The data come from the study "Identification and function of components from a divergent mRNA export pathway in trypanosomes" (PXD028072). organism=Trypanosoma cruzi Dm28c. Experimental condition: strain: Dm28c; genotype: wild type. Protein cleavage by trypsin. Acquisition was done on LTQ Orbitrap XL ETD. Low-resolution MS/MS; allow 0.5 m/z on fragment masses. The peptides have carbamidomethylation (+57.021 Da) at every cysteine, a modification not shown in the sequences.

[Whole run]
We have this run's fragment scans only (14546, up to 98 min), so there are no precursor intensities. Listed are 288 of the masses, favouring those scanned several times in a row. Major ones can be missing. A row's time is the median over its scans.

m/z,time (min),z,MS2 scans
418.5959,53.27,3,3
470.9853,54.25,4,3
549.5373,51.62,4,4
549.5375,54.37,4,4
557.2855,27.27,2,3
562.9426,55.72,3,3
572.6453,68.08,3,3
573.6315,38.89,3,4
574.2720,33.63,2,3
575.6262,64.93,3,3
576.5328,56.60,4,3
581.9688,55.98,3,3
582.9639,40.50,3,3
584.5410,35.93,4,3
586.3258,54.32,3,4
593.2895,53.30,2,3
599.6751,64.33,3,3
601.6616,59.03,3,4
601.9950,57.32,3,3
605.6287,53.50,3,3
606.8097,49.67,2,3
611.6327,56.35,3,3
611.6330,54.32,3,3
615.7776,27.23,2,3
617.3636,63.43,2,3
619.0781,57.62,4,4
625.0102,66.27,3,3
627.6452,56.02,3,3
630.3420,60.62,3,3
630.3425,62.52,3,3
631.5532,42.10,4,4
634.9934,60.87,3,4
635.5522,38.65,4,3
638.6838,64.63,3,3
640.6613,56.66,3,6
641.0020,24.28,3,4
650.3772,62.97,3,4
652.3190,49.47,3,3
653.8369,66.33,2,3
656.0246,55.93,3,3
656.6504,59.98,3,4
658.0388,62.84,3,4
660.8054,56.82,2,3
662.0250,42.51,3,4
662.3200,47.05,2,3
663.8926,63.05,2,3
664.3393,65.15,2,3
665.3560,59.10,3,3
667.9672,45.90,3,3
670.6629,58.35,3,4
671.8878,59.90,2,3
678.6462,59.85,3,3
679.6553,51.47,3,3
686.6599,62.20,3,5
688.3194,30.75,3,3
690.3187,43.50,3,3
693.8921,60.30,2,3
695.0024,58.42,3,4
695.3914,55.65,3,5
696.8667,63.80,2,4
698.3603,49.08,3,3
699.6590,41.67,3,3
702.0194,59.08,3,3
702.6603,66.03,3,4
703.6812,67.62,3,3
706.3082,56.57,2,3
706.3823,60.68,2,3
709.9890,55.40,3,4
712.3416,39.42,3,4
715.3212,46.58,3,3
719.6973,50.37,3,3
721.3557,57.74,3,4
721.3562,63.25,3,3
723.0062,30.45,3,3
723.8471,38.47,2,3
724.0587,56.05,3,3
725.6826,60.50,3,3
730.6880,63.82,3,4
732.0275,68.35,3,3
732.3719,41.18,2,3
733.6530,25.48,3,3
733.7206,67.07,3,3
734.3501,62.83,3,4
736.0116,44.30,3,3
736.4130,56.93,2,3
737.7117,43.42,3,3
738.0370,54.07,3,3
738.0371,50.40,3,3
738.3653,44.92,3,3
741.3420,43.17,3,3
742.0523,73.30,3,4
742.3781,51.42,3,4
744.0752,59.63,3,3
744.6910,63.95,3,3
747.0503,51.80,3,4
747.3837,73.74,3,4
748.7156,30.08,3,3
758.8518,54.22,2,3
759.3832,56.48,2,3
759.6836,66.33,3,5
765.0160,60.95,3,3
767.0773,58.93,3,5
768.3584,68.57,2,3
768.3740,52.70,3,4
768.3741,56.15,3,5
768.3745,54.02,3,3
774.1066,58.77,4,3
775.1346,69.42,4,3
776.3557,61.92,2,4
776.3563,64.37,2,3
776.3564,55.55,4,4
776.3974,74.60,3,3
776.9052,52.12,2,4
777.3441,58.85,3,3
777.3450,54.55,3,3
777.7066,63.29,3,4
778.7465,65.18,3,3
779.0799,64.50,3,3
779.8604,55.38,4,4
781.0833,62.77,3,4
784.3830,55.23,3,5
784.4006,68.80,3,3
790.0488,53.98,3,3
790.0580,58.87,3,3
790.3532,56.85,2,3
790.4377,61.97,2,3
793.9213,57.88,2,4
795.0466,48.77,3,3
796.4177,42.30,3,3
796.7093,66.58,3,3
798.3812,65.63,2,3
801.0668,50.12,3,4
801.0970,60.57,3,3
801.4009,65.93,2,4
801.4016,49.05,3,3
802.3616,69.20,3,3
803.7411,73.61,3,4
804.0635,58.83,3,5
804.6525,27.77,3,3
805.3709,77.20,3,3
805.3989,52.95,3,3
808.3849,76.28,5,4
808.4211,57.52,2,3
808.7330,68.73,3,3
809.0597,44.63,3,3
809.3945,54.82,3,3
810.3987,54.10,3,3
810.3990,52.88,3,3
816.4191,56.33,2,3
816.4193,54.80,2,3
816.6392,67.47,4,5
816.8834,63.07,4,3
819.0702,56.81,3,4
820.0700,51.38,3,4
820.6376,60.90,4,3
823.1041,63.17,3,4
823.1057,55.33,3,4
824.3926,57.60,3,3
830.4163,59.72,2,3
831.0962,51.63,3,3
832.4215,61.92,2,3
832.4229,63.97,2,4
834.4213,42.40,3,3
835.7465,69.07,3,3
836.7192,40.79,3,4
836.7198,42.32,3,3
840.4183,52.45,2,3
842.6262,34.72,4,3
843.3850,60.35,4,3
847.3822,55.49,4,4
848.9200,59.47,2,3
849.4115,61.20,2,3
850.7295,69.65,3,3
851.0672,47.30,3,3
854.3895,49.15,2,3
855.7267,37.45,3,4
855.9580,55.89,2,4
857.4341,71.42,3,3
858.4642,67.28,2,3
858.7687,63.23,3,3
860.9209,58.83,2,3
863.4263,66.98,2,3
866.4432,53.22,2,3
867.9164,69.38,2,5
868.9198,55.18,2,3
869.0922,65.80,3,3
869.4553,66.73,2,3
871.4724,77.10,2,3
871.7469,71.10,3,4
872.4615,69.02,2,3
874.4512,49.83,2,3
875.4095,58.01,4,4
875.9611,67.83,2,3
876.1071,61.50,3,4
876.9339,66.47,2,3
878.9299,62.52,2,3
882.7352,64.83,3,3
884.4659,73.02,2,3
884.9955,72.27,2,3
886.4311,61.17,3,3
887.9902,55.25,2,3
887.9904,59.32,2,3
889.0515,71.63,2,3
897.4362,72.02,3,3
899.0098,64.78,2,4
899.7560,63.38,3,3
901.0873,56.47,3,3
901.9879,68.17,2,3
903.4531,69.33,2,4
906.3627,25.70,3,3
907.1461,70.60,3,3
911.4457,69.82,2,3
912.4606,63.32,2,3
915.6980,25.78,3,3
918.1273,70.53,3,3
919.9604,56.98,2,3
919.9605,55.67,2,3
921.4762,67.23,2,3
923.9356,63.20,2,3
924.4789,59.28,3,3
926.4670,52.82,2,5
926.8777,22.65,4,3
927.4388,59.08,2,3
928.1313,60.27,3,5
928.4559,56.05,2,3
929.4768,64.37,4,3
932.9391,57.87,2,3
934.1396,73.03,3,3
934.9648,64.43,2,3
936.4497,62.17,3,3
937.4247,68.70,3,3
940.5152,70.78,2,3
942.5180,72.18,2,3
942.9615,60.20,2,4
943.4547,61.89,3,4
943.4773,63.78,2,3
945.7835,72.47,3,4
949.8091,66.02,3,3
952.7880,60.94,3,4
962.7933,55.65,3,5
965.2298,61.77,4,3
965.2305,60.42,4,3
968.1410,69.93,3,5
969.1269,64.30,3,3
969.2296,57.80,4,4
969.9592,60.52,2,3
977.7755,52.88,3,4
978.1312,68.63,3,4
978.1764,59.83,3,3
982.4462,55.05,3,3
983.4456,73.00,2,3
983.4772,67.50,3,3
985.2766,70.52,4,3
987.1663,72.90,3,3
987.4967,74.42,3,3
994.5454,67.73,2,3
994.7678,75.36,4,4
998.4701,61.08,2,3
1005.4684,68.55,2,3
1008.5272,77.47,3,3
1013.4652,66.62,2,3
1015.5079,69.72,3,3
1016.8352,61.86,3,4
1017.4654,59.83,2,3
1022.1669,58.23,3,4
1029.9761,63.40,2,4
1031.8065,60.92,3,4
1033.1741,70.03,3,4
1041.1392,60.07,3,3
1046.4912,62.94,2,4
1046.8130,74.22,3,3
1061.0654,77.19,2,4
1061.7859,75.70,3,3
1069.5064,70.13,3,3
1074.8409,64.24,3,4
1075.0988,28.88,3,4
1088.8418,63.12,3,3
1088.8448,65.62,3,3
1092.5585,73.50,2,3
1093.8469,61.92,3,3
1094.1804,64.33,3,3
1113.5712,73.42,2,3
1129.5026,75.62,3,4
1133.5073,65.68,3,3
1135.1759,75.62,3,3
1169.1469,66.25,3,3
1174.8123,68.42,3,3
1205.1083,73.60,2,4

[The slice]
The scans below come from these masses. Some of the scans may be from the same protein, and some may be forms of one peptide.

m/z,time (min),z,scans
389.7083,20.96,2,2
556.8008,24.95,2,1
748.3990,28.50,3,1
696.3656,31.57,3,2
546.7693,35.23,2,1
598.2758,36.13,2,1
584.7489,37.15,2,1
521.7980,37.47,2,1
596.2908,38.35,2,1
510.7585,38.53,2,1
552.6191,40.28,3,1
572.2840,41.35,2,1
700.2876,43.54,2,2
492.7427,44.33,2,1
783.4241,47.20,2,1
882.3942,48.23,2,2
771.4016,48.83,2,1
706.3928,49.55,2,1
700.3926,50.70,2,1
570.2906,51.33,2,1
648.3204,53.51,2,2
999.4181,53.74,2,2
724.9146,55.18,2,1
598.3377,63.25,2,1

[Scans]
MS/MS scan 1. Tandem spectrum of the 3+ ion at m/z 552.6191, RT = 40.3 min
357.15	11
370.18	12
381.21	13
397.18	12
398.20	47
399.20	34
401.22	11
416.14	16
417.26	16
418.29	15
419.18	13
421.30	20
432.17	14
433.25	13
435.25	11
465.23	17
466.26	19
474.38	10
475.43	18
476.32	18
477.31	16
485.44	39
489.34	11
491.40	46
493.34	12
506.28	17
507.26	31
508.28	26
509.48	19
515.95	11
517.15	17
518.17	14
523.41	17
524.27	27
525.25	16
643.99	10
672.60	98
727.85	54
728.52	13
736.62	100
Peptide matches:
* ALQGSDCVISLHVEK (prob. 0.90)
Fragment annotation: b(4) 370.18, b(8)^2 416.14, y(13)^3 491.40, b(10)-H2O^2 507.26, y(11)^2 643.99, y(12)^2 672.60, y(13)^2 736.62

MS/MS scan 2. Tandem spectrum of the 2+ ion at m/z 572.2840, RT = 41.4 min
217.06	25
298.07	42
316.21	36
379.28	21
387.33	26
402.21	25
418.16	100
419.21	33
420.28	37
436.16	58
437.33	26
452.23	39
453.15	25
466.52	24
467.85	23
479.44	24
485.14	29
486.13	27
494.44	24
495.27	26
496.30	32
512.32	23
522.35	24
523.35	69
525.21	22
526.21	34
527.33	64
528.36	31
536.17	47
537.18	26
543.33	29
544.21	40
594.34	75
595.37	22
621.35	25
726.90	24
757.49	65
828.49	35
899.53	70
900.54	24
Peptide matches:
* MLAAYAGSGFR (prob. 0.99)
Fragment annotation: b(3) 316.21, y(3) 379.28, b(4) 387.33, a(5) 522.35, y(5) 523.35, y(6) 594.34, y(6) isotope 595.37, b(6) 621.35, y(7) 757.49, y(8) 828.49, y(9) 899.53, y(9) isotope 900.54

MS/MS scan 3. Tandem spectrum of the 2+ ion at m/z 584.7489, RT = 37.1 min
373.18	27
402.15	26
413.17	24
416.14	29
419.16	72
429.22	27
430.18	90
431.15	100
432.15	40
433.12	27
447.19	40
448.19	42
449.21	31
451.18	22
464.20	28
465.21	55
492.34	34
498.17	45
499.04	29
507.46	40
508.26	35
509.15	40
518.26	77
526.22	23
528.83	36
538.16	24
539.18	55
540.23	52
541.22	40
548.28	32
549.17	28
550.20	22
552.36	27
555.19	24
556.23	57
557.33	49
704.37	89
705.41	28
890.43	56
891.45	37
Peptide matches:
* YDGEWVEDR (prob. 0.99)
Fragment annotation: y(3)-NH3 402.15, y(3) 419.16, b(4)-H2O 447.19, b(4) 465.21, y(4) 518.26, y(5) 704.37, y(5) isotope 705.41, y(7) 890.43, y(7) isotope 891.45

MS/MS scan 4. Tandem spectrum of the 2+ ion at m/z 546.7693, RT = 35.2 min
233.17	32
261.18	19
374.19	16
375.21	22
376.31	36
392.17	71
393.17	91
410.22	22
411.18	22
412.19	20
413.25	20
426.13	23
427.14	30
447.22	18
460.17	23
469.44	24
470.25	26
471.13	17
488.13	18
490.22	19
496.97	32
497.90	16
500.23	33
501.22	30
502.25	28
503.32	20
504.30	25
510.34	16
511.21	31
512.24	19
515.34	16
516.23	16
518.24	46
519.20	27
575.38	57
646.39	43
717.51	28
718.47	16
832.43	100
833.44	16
Peptide matches:
* FLDAAAEEAR (prob. 0.99)
Fragment annotation: a(2) 233.17, b(2) 261.18, y(3) 375.21, b(3) 376.31, b(4) 447.22, y(4) 504.30, b(5) 518.24, y(5) 575.38, y(6) 646.39, y(7) 717.51, y(8) 832.43, y(8) isotope 833.44

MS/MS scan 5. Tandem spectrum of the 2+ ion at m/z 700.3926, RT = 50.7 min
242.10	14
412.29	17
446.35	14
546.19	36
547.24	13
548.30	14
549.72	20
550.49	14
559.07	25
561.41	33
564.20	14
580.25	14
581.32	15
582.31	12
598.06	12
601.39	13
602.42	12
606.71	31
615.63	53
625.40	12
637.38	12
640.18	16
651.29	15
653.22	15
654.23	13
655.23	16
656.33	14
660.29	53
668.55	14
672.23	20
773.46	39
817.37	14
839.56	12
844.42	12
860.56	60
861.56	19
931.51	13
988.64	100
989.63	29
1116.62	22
Peptide matches:
* VALQGASLVDDAIK (prob. 0.99)
Fragment annotation: b(4) 412.29, y(4) 446.35, y(11)^2 559.07, y(5) 561.41, y(12)^2 615.63, y(6) 660.29, y(7) 773.46, b(9) 839.56, y(8) 860.56, y(8) isotope 861.56, y(9) 931.51, y(10) 988.64, y(10) isotope 989.63, y(11) 1116.62

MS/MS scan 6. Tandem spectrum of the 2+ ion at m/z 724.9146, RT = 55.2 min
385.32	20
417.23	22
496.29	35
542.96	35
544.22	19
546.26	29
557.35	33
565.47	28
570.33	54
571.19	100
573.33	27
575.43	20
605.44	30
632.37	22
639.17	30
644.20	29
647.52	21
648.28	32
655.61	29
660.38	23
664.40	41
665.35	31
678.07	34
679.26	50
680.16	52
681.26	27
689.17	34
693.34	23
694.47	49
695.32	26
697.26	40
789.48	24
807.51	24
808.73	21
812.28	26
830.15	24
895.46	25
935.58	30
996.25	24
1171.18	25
Peptide matches:
* [Acetyl]-SALSLQLHTALPR (prob. 0.90)
Fragment annotation: y(3) 385.32, b(5)-H2O 496.29, y(5) 557.35, y(12)^2 660.38, y(6) 694.47, y(6) isotope 695.32, y(7)-H2O 789.48, y(7) 807.51, y(8) 935.58

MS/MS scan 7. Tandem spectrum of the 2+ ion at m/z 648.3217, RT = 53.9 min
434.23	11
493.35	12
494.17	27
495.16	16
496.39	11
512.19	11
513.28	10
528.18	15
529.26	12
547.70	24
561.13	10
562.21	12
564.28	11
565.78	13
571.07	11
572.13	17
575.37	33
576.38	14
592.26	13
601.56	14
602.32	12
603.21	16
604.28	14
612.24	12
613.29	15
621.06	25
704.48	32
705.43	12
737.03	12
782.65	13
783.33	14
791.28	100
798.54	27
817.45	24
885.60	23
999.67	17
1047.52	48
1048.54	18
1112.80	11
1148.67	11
Peptide matches:
* FTDDLESVLEK (prob. 0.99)
Fragment annotation: a(5) 564.28, y(5) 575.37, y(5) isotope 576.38, b(5) 592.26, y(6) 704.48, y(6) isotope 705.43, y(7) 817.45, y(9) 1047.52, y(9) isotope 1048.54, y(10) 1148.67

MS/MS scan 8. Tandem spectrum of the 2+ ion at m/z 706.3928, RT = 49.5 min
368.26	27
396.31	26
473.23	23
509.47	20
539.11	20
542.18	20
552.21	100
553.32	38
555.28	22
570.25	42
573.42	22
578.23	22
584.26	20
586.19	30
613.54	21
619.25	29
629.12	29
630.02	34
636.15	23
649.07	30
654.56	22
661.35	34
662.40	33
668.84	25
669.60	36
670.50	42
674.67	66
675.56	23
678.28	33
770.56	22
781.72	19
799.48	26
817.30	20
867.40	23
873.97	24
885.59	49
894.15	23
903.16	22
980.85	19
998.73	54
Peptide matches:
* EQGVLDTPVVNIK (prob. 0.99)
Fragment annotation: b(4)-H2O 396.31, y(4) 473.23, b(5)-H2O 509.47, y(11)^2 578.23, y(6) 669.60, y(7) 770.56, y(8) 885.59, y(9) 998.73

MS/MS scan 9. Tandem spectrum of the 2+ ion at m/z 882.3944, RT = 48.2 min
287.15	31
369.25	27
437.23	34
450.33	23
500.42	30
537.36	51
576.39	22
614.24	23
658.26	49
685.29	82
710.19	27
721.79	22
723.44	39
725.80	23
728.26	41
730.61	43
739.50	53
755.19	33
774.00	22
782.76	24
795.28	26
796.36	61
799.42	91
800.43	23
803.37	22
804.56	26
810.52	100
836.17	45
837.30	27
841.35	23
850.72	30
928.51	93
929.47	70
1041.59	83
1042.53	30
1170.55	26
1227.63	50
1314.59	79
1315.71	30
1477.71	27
Peptide matches:
* [Acetyl]-MIYSGEIENGQMHGR (prob. 0.99)
Fragment annotation: b(2) 287.15, y(3) 369.25, b(3) 450.33, y(4) 500.42, b(4) 537.36, b(5)-H2O 576.39, y(11)^2 614.24, y(12)^2 658.26, y(6) 685.29, b(6) 723.44, y(13)^2 739.50, y(14)^2 796.36, y(7) 799.42, y(7) isotope 800.43, y(8) 928.51, y(8) isotope 929.47, y(9) 1041.59, y(9) isotope 1042.53, y(10) 1170.55, y(11) 1227.63, y(12) 1314.59, y(12) isotope 1315.71, y(13) 1477.71

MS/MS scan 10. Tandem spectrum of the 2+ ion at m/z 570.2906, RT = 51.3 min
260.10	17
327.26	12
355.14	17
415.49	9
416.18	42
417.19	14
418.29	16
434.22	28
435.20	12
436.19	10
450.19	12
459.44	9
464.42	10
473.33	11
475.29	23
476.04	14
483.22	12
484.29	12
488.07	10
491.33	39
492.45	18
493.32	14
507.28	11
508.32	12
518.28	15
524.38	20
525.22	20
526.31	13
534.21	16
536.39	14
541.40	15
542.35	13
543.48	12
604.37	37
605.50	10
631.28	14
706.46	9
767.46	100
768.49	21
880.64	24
Peptide matches:
* DGSIYIGTWK (prob. 0.99)
Fragment annotation: b(3) 260.10, b(4)-H2O 355.14, y(3) 434.22, y(4)-H2O 473.33, y(4) 491.33, a(5) 508.32, b(5)-H2O 518.28, b(5) 536.39, y(5) 604.37, y(5) isotope 605.50, b(6)-H2O 631.28, b(7) 706.46, y(6) 767.46, y(6) isotope 768.49, y(7) 880.64

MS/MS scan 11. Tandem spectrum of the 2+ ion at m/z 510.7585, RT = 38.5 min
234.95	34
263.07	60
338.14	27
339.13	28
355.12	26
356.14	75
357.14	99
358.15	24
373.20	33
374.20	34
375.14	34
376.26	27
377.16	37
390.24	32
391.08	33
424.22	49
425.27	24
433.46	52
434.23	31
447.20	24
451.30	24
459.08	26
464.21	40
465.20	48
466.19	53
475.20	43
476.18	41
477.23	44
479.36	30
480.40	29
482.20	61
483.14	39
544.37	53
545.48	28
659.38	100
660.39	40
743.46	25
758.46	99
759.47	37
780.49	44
Peptide matches:
* FDVDGNVVR (prob. 0.99)
Fragment annotation: b(2) 263.07, y(3) 373.20, b(4) 477.23, y(5) 544.37, y(6) 659.38, y(6) isotope 660.39, y(7) 758.46, y(7) isotope 759.47

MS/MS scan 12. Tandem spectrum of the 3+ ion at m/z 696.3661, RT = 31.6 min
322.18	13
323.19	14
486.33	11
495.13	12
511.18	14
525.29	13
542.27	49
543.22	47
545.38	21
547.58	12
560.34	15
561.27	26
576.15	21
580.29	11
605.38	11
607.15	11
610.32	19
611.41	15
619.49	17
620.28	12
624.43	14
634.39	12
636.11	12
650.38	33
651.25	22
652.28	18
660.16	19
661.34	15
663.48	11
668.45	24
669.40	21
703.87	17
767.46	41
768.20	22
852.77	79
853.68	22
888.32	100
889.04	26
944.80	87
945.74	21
Peptide matches:
* AQIAGLQSAASSTRPTPSSTR (prob. 0.90)
Fragment annotation: y(10)^2 545.38, y(12)^2 624.43, y(13)^2 660.16, y(15)^2 767.46, y(17)^2 852.77, y(18)^2 888.32, y(19)^2 944.80

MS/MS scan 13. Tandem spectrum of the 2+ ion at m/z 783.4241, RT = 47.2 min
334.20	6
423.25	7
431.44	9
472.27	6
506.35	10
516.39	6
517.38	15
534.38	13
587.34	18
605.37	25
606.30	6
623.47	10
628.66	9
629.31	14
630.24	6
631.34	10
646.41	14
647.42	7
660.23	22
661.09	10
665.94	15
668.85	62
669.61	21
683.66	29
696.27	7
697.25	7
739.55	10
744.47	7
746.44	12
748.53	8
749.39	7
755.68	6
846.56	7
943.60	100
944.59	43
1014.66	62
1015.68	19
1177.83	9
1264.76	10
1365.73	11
Peptide matches:
* TVTSYAPTVSAVELK (prob. 0.99)
Fragment annotation: y(9)^2 472.27, b(5)-H2O 534.38, b(6)-H2O 605.37, b(6)-H2O isotope 606.30, b(6) 623.47, y(6)-NH3 629.31, y(6)-NH3 isotope 630.24, y(6) 646.41, y(6) isotope 647.42, y(13)^2 683.66, y(8) 846.56, y(9) 943.60, y(9) isotope 944.59, y(10) 1014.66, y(10) isotope 1015.68, y(11) or b(12) 1177.83, y(12) 1264.76, y(13) 1365.73

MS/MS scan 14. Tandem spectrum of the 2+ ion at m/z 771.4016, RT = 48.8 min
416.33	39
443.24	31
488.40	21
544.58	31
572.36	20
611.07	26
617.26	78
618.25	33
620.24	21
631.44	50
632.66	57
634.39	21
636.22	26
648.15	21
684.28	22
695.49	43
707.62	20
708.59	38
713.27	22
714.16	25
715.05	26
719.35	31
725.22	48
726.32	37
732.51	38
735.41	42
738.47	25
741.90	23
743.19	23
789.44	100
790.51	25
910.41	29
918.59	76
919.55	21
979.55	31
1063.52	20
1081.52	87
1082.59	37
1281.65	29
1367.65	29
Peptide matches:
* IFSIYEGTSQIQR (prob. 0.99)
Fragment annotation: y(3) 416.33, b(4)-H2O 443.24, y(4) 544.58, y(5) 631.44, y(12)^2 715.05, y(6) 732.51, b(6)-H2O 735.41, y(7) 789.44, y(7) isotope 790.51, y(8) 918.59, y(8) isotope 919.55, y(9)-H2O 1063.52, y(9) 1081.52, y(9) isotope 1082.59, y(11) 1281.65, b(12) 1367.65

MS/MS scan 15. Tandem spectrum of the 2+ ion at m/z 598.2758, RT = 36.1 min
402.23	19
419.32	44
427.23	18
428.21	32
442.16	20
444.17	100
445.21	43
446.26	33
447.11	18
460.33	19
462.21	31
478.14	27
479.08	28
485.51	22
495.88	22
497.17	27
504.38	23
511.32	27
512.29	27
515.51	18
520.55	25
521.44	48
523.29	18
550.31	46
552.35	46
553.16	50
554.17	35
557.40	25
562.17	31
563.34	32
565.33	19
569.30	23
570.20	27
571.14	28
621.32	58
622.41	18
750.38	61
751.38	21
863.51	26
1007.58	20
Peptide matches:
* GMGSLEAMSQGK (prob. 0.99)
Fragment annotation: y(4)-NH3 402.23, y(4) 419.32, b(5)-H2O 428.21, y(10)^2 504.38, y(5) 550.31, y(6) 621.32, y(6) isotope 622.41, y(7) 750.38, y(7) isotope 751.38, y(8) 863.51, y(10) 1007.58

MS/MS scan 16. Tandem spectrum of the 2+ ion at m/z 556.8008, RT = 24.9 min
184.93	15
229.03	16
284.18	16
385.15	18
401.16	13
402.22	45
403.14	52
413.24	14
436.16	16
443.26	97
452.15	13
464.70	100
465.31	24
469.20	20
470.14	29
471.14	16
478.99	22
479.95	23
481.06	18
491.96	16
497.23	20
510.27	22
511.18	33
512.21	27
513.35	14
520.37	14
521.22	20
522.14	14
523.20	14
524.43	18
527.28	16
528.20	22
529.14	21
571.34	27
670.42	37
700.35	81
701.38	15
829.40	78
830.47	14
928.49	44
Peptide matches:
* LAVEEQPQAK (prob. 0.99)
Fragment annotation: b(3) 284.18, a(4) 385.15, b(4) 413.24, y(4) 443.26, y(8)^2 464.70, y(5) 571.34, b(6) 670.42, y(6) 700.35, y(6) isotope 701.38, y(7) 829.40, y(7) isotope 830.47, y(8) 928.49

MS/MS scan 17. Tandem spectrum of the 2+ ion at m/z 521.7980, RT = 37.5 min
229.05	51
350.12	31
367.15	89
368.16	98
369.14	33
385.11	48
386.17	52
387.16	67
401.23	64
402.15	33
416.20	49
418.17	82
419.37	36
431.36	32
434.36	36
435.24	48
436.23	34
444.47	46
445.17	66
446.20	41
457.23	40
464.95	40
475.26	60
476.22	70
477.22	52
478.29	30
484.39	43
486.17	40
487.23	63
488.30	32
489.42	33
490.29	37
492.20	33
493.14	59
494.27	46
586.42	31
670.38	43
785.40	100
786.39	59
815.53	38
Peptide matches:
* VEEVVAIAGR (prob. 0.90)
Fragment annotation: b(2) 229.05, y(4) 416.20, b(4) 457.23, y(5) 487.23, y(6) 586.42

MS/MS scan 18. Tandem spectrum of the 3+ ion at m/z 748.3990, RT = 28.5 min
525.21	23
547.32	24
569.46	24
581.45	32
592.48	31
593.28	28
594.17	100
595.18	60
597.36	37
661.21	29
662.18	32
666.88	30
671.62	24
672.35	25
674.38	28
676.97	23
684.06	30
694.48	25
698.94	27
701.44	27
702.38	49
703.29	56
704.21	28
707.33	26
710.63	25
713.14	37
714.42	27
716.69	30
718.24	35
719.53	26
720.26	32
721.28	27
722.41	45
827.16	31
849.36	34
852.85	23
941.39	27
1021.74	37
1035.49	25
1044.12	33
Peptide matches:
* RAQIAGLQSAASSTRPTPSSTR (prob. 0.90)
Fragment annotation: y(5) 547.32, y(18)^3 592.48, b(6) 597.36, b(14)^2 672.35, y(14)^2 703.29, b(7) 710.63, b(17)^2 849.36, y(17)^2 852.85, b(19)^2 941.39, y(21)^2 1044.12

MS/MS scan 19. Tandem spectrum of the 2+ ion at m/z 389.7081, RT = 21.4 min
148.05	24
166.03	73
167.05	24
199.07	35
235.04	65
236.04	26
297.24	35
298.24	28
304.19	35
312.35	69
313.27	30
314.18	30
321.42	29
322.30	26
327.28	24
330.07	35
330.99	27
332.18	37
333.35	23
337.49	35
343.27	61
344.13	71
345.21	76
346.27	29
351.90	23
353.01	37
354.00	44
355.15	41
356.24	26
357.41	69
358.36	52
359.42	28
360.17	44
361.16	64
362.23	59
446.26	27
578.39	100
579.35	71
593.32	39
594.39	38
Peptide matches: unassigned

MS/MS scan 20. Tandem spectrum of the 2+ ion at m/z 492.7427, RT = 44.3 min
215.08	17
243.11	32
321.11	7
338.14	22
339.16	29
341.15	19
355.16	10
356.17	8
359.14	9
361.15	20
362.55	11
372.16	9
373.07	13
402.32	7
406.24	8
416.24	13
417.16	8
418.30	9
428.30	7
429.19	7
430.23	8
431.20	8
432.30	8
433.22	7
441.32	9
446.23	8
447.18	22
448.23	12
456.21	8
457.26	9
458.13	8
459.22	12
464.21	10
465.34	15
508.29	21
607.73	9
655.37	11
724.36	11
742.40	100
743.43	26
Peptide matches:
* LESFFGER (prob. 0.99)
Fragment annotation: a(2) 215.08, b(2) 243.11, y(3) 361.15, b(4)-H2O 459.22, y(4) 508.29, y(5) 655.37, y(6)-H2O 724.36, y(6) 742.40, y(6) isotope 743.43

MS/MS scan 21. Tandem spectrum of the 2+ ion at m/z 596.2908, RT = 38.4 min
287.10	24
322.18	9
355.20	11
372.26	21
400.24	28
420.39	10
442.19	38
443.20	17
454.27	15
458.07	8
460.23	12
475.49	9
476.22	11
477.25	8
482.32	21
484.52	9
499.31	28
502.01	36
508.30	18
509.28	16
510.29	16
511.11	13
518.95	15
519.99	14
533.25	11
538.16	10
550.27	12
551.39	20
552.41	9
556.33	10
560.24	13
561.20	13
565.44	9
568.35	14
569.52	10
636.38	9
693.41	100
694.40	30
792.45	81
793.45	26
Peptide matches:
* DGNIVGQGEFR (prob. 0.99)
Fragment annotation: b(3) 287.10, y(2) 322.18, a(4) 372.26, b(4) 400.24, b(5) 499.31, y(4) 508.30, b(6) 556.33, y(5) 636.38, y(6) 693.41, y(6) isotope 694.40, y(7) 792.45, y(7) isotope 793.45

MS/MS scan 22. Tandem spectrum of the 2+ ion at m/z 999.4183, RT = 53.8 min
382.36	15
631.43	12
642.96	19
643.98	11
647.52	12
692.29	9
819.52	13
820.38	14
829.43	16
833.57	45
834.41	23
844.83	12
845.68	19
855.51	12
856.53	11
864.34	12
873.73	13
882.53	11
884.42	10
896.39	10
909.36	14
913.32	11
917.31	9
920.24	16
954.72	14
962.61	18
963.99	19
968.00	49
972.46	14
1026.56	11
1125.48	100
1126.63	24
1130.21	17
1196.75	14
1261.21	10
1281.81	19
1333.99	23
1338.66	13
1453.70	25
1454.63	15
Peptide matches:
* YFYADGGVYEGEWNDGR (prob. 0.99)
Fragment annotation: y(5) 647.52, y(7) 833.57, y(7) isotope 834.41, y(15)^2 844.83, b(8)-H2O 855.51, b(8) 873.73, y(8) 962.61, y(9) 1125.48, y(9) isotope 1126.63, y(11) 1281.81, y(12) 1338.66, y(13) 1453.70, y(13) isotope 1454.63

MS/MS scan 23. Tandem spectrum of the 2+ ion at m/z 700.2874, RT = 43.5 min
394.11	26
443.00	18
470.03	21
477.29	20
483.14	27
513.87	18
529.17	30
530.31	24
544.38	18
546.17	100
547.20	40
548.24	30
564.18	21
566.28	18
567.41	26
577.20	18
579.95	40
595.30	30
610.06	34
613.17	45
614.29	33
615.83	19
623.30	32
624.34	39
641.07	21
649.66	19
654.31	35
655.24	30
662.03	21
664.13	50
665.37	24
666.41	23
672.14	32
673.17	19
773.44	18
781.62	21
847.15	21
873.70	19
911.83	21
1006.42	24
Peptide matches:
* LSESCDLSNPDY (prob. 0.90)
Fragment annotation: y(3) 394.11, b(5) 577.20, y(5) 595.30, b(9) 1006.42

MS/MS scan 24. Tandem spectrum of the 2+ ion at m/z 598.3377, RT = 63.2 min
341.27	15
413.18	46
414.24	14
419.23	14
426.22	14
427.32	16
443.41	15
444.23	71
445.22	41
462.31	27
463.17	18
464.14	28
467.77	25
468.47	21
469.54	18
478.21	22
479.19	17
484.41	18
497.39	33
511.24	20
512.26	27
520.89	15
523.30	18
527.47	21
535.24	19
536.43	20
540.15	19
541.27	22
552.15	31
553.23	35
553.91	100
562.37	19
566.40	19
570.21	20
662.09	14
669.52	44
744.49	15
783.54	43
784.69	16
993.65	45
Peptide matches:
* GLLENPQQLIA (prob. 0.70)
* none of these (prob. 0.30)
Fragment annotation: b(4) 413.18, b(4) isotope 414.24, y(4)-NH3 427.32, y(4) 444.23, b(5) 527.47, y(6) 669.52, y(7) 783.54, y(7) isotope 784.69, b(9) 993.65

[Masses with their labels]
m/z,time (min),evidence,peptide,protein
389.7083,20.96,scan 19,not assigned,-
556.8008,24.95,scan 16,LAVEEQPQAK,Tripartite attachment complex protein 102 (A0A2V2WKC7)
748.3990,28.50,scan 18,RAQIAGLQSAASSTRPTPSSTR,"Hook complex protein, conserved (A0A2V2V7B4)"
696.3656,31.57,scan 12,AQIAGLQSAASSTRPTPSSTR,"Hook complex protein, conserved (A0A2V2V7B4)"
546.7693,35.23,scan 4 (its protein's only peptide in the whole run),FLDAAAEEAR,Retrotransposon hot spot protein (RHS) (A0A7J6XUZ7) (rests on one peptide)
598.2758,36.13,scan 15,GMGSLEAMSQGK,Inosine-5'-monophosphate dehydrogenase (V5BDG8)
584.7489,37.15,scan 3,YDGEWVEDR,MORN repeat-containing protein 1 (A0A2V2WEZ8)
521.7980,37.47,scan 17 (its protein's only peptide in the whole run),VEEVVAIAGR,Lysine--tRNA ligase (V5ASS1) (rests on one peptide)
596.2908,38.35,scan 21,DGNIVGQGEFR,MORN repeat-containing protein 1 (A0A2V2WEZ8)
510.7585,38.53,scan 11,FDVDGNVVR,Dihydrolipoamide acetyltransferase component of pyruvate dehydrogenase complex (V5BJF4)
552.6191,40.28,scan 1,ALQGSDCVISLHVEK,a variant or close relative of Tripartite attachment complex protein 102 (A0A2V2WKC7)
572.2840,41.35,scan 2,MLAAYAGSGFR,Haloacid dehalogenase-like hydrolase (V5D8D2)
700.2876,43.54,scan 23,LSESCDLSNPDY,MORN repeat-containing protein 1 (A0A2V2WEZ8)
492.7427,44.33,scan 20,LESFFGER,Tripartite attachment complex protein 102 (A0A2V2WKC7)
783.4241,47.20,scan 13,TVTSYAPTVSAVELK,Tripartite attachment complex protein 102 (A0A2V2WKC7)
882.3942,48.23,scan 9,[Acetyl]-MIYSGEIENGQMHGR,MORN repeat-containing protein 1 (A0A2V2WEZ8)
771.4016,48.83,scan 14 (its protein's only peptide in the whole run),IFSIYEGTSQIQR,"Medium-chain specific acyl-CoA dehydrogenase, mitochondrial (V5DPQ5) (rests on one peptide)"
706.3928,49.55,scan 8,EQGVLDTPVVNIK,Tripartite attachment complex protein 102 (A0A2V2WKC7)
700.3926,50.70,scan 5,VALQGASLVDDAIK,"phosphoglycerate mutase (2,3-diphosphoglycerate-independent) (V5BM55)"
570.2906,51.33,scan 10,DGSIYIGTWK,MORN repeat-containing protein 1 (A0A2V2WEZ8)
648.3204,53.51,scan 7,FTDDLESVLEK,"phosphoglycerate mutase (2,3-diphosphoglycerate-independent) (V5BM55)"
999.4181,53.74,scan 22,YFYADGGVYEGEWNDGR,MORN repeat-containing protein 1 (A0A2V2WEZ8)
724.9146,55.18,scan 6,[Acetyl]-SALSLQLHTALPR,"phosphoglycerate mutase (2,3-diphosphoglycerate-independent) (V5BM55)"
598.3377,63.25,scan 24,GLLENPQQLIA (uncertain),"Dihydrolipoamide acetyltransferase component of pyruvate dehydrogenase complex (V5BJF4), if the peptide is right"

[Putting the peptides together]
- Scans 1, 8, 13, 16 and 20: 5 peptides of Tripartite attachment complex protein 102 (C3747_83g60, A0A2V2WKC7) or of its close relatives.
- Scans 3, 9, 10, 21, 22 and 23: 6 peptides of MORN repeat-containing protein 1 (C3747_104g109, A0A2V2WEZ8). These scans cover residues 1-15, 49-57, 161-177 and 326-358 of its 358 residues.
- Scans 5, 6 and 7: 3 peptides of phosphoglycerate mutase (2,3-diphosphoglycerate-independent) (TCDM_05955, V5BM55). These scans cover residues 2-14, 87-100 and 176-186 of its 554 residues.
- Scans 12 and 18: 2 peptides of Hook complex protein, conserved (C4B63_43g202, A0A2V2V7B4). These scans cover residues 800-821 of its 2831 residues.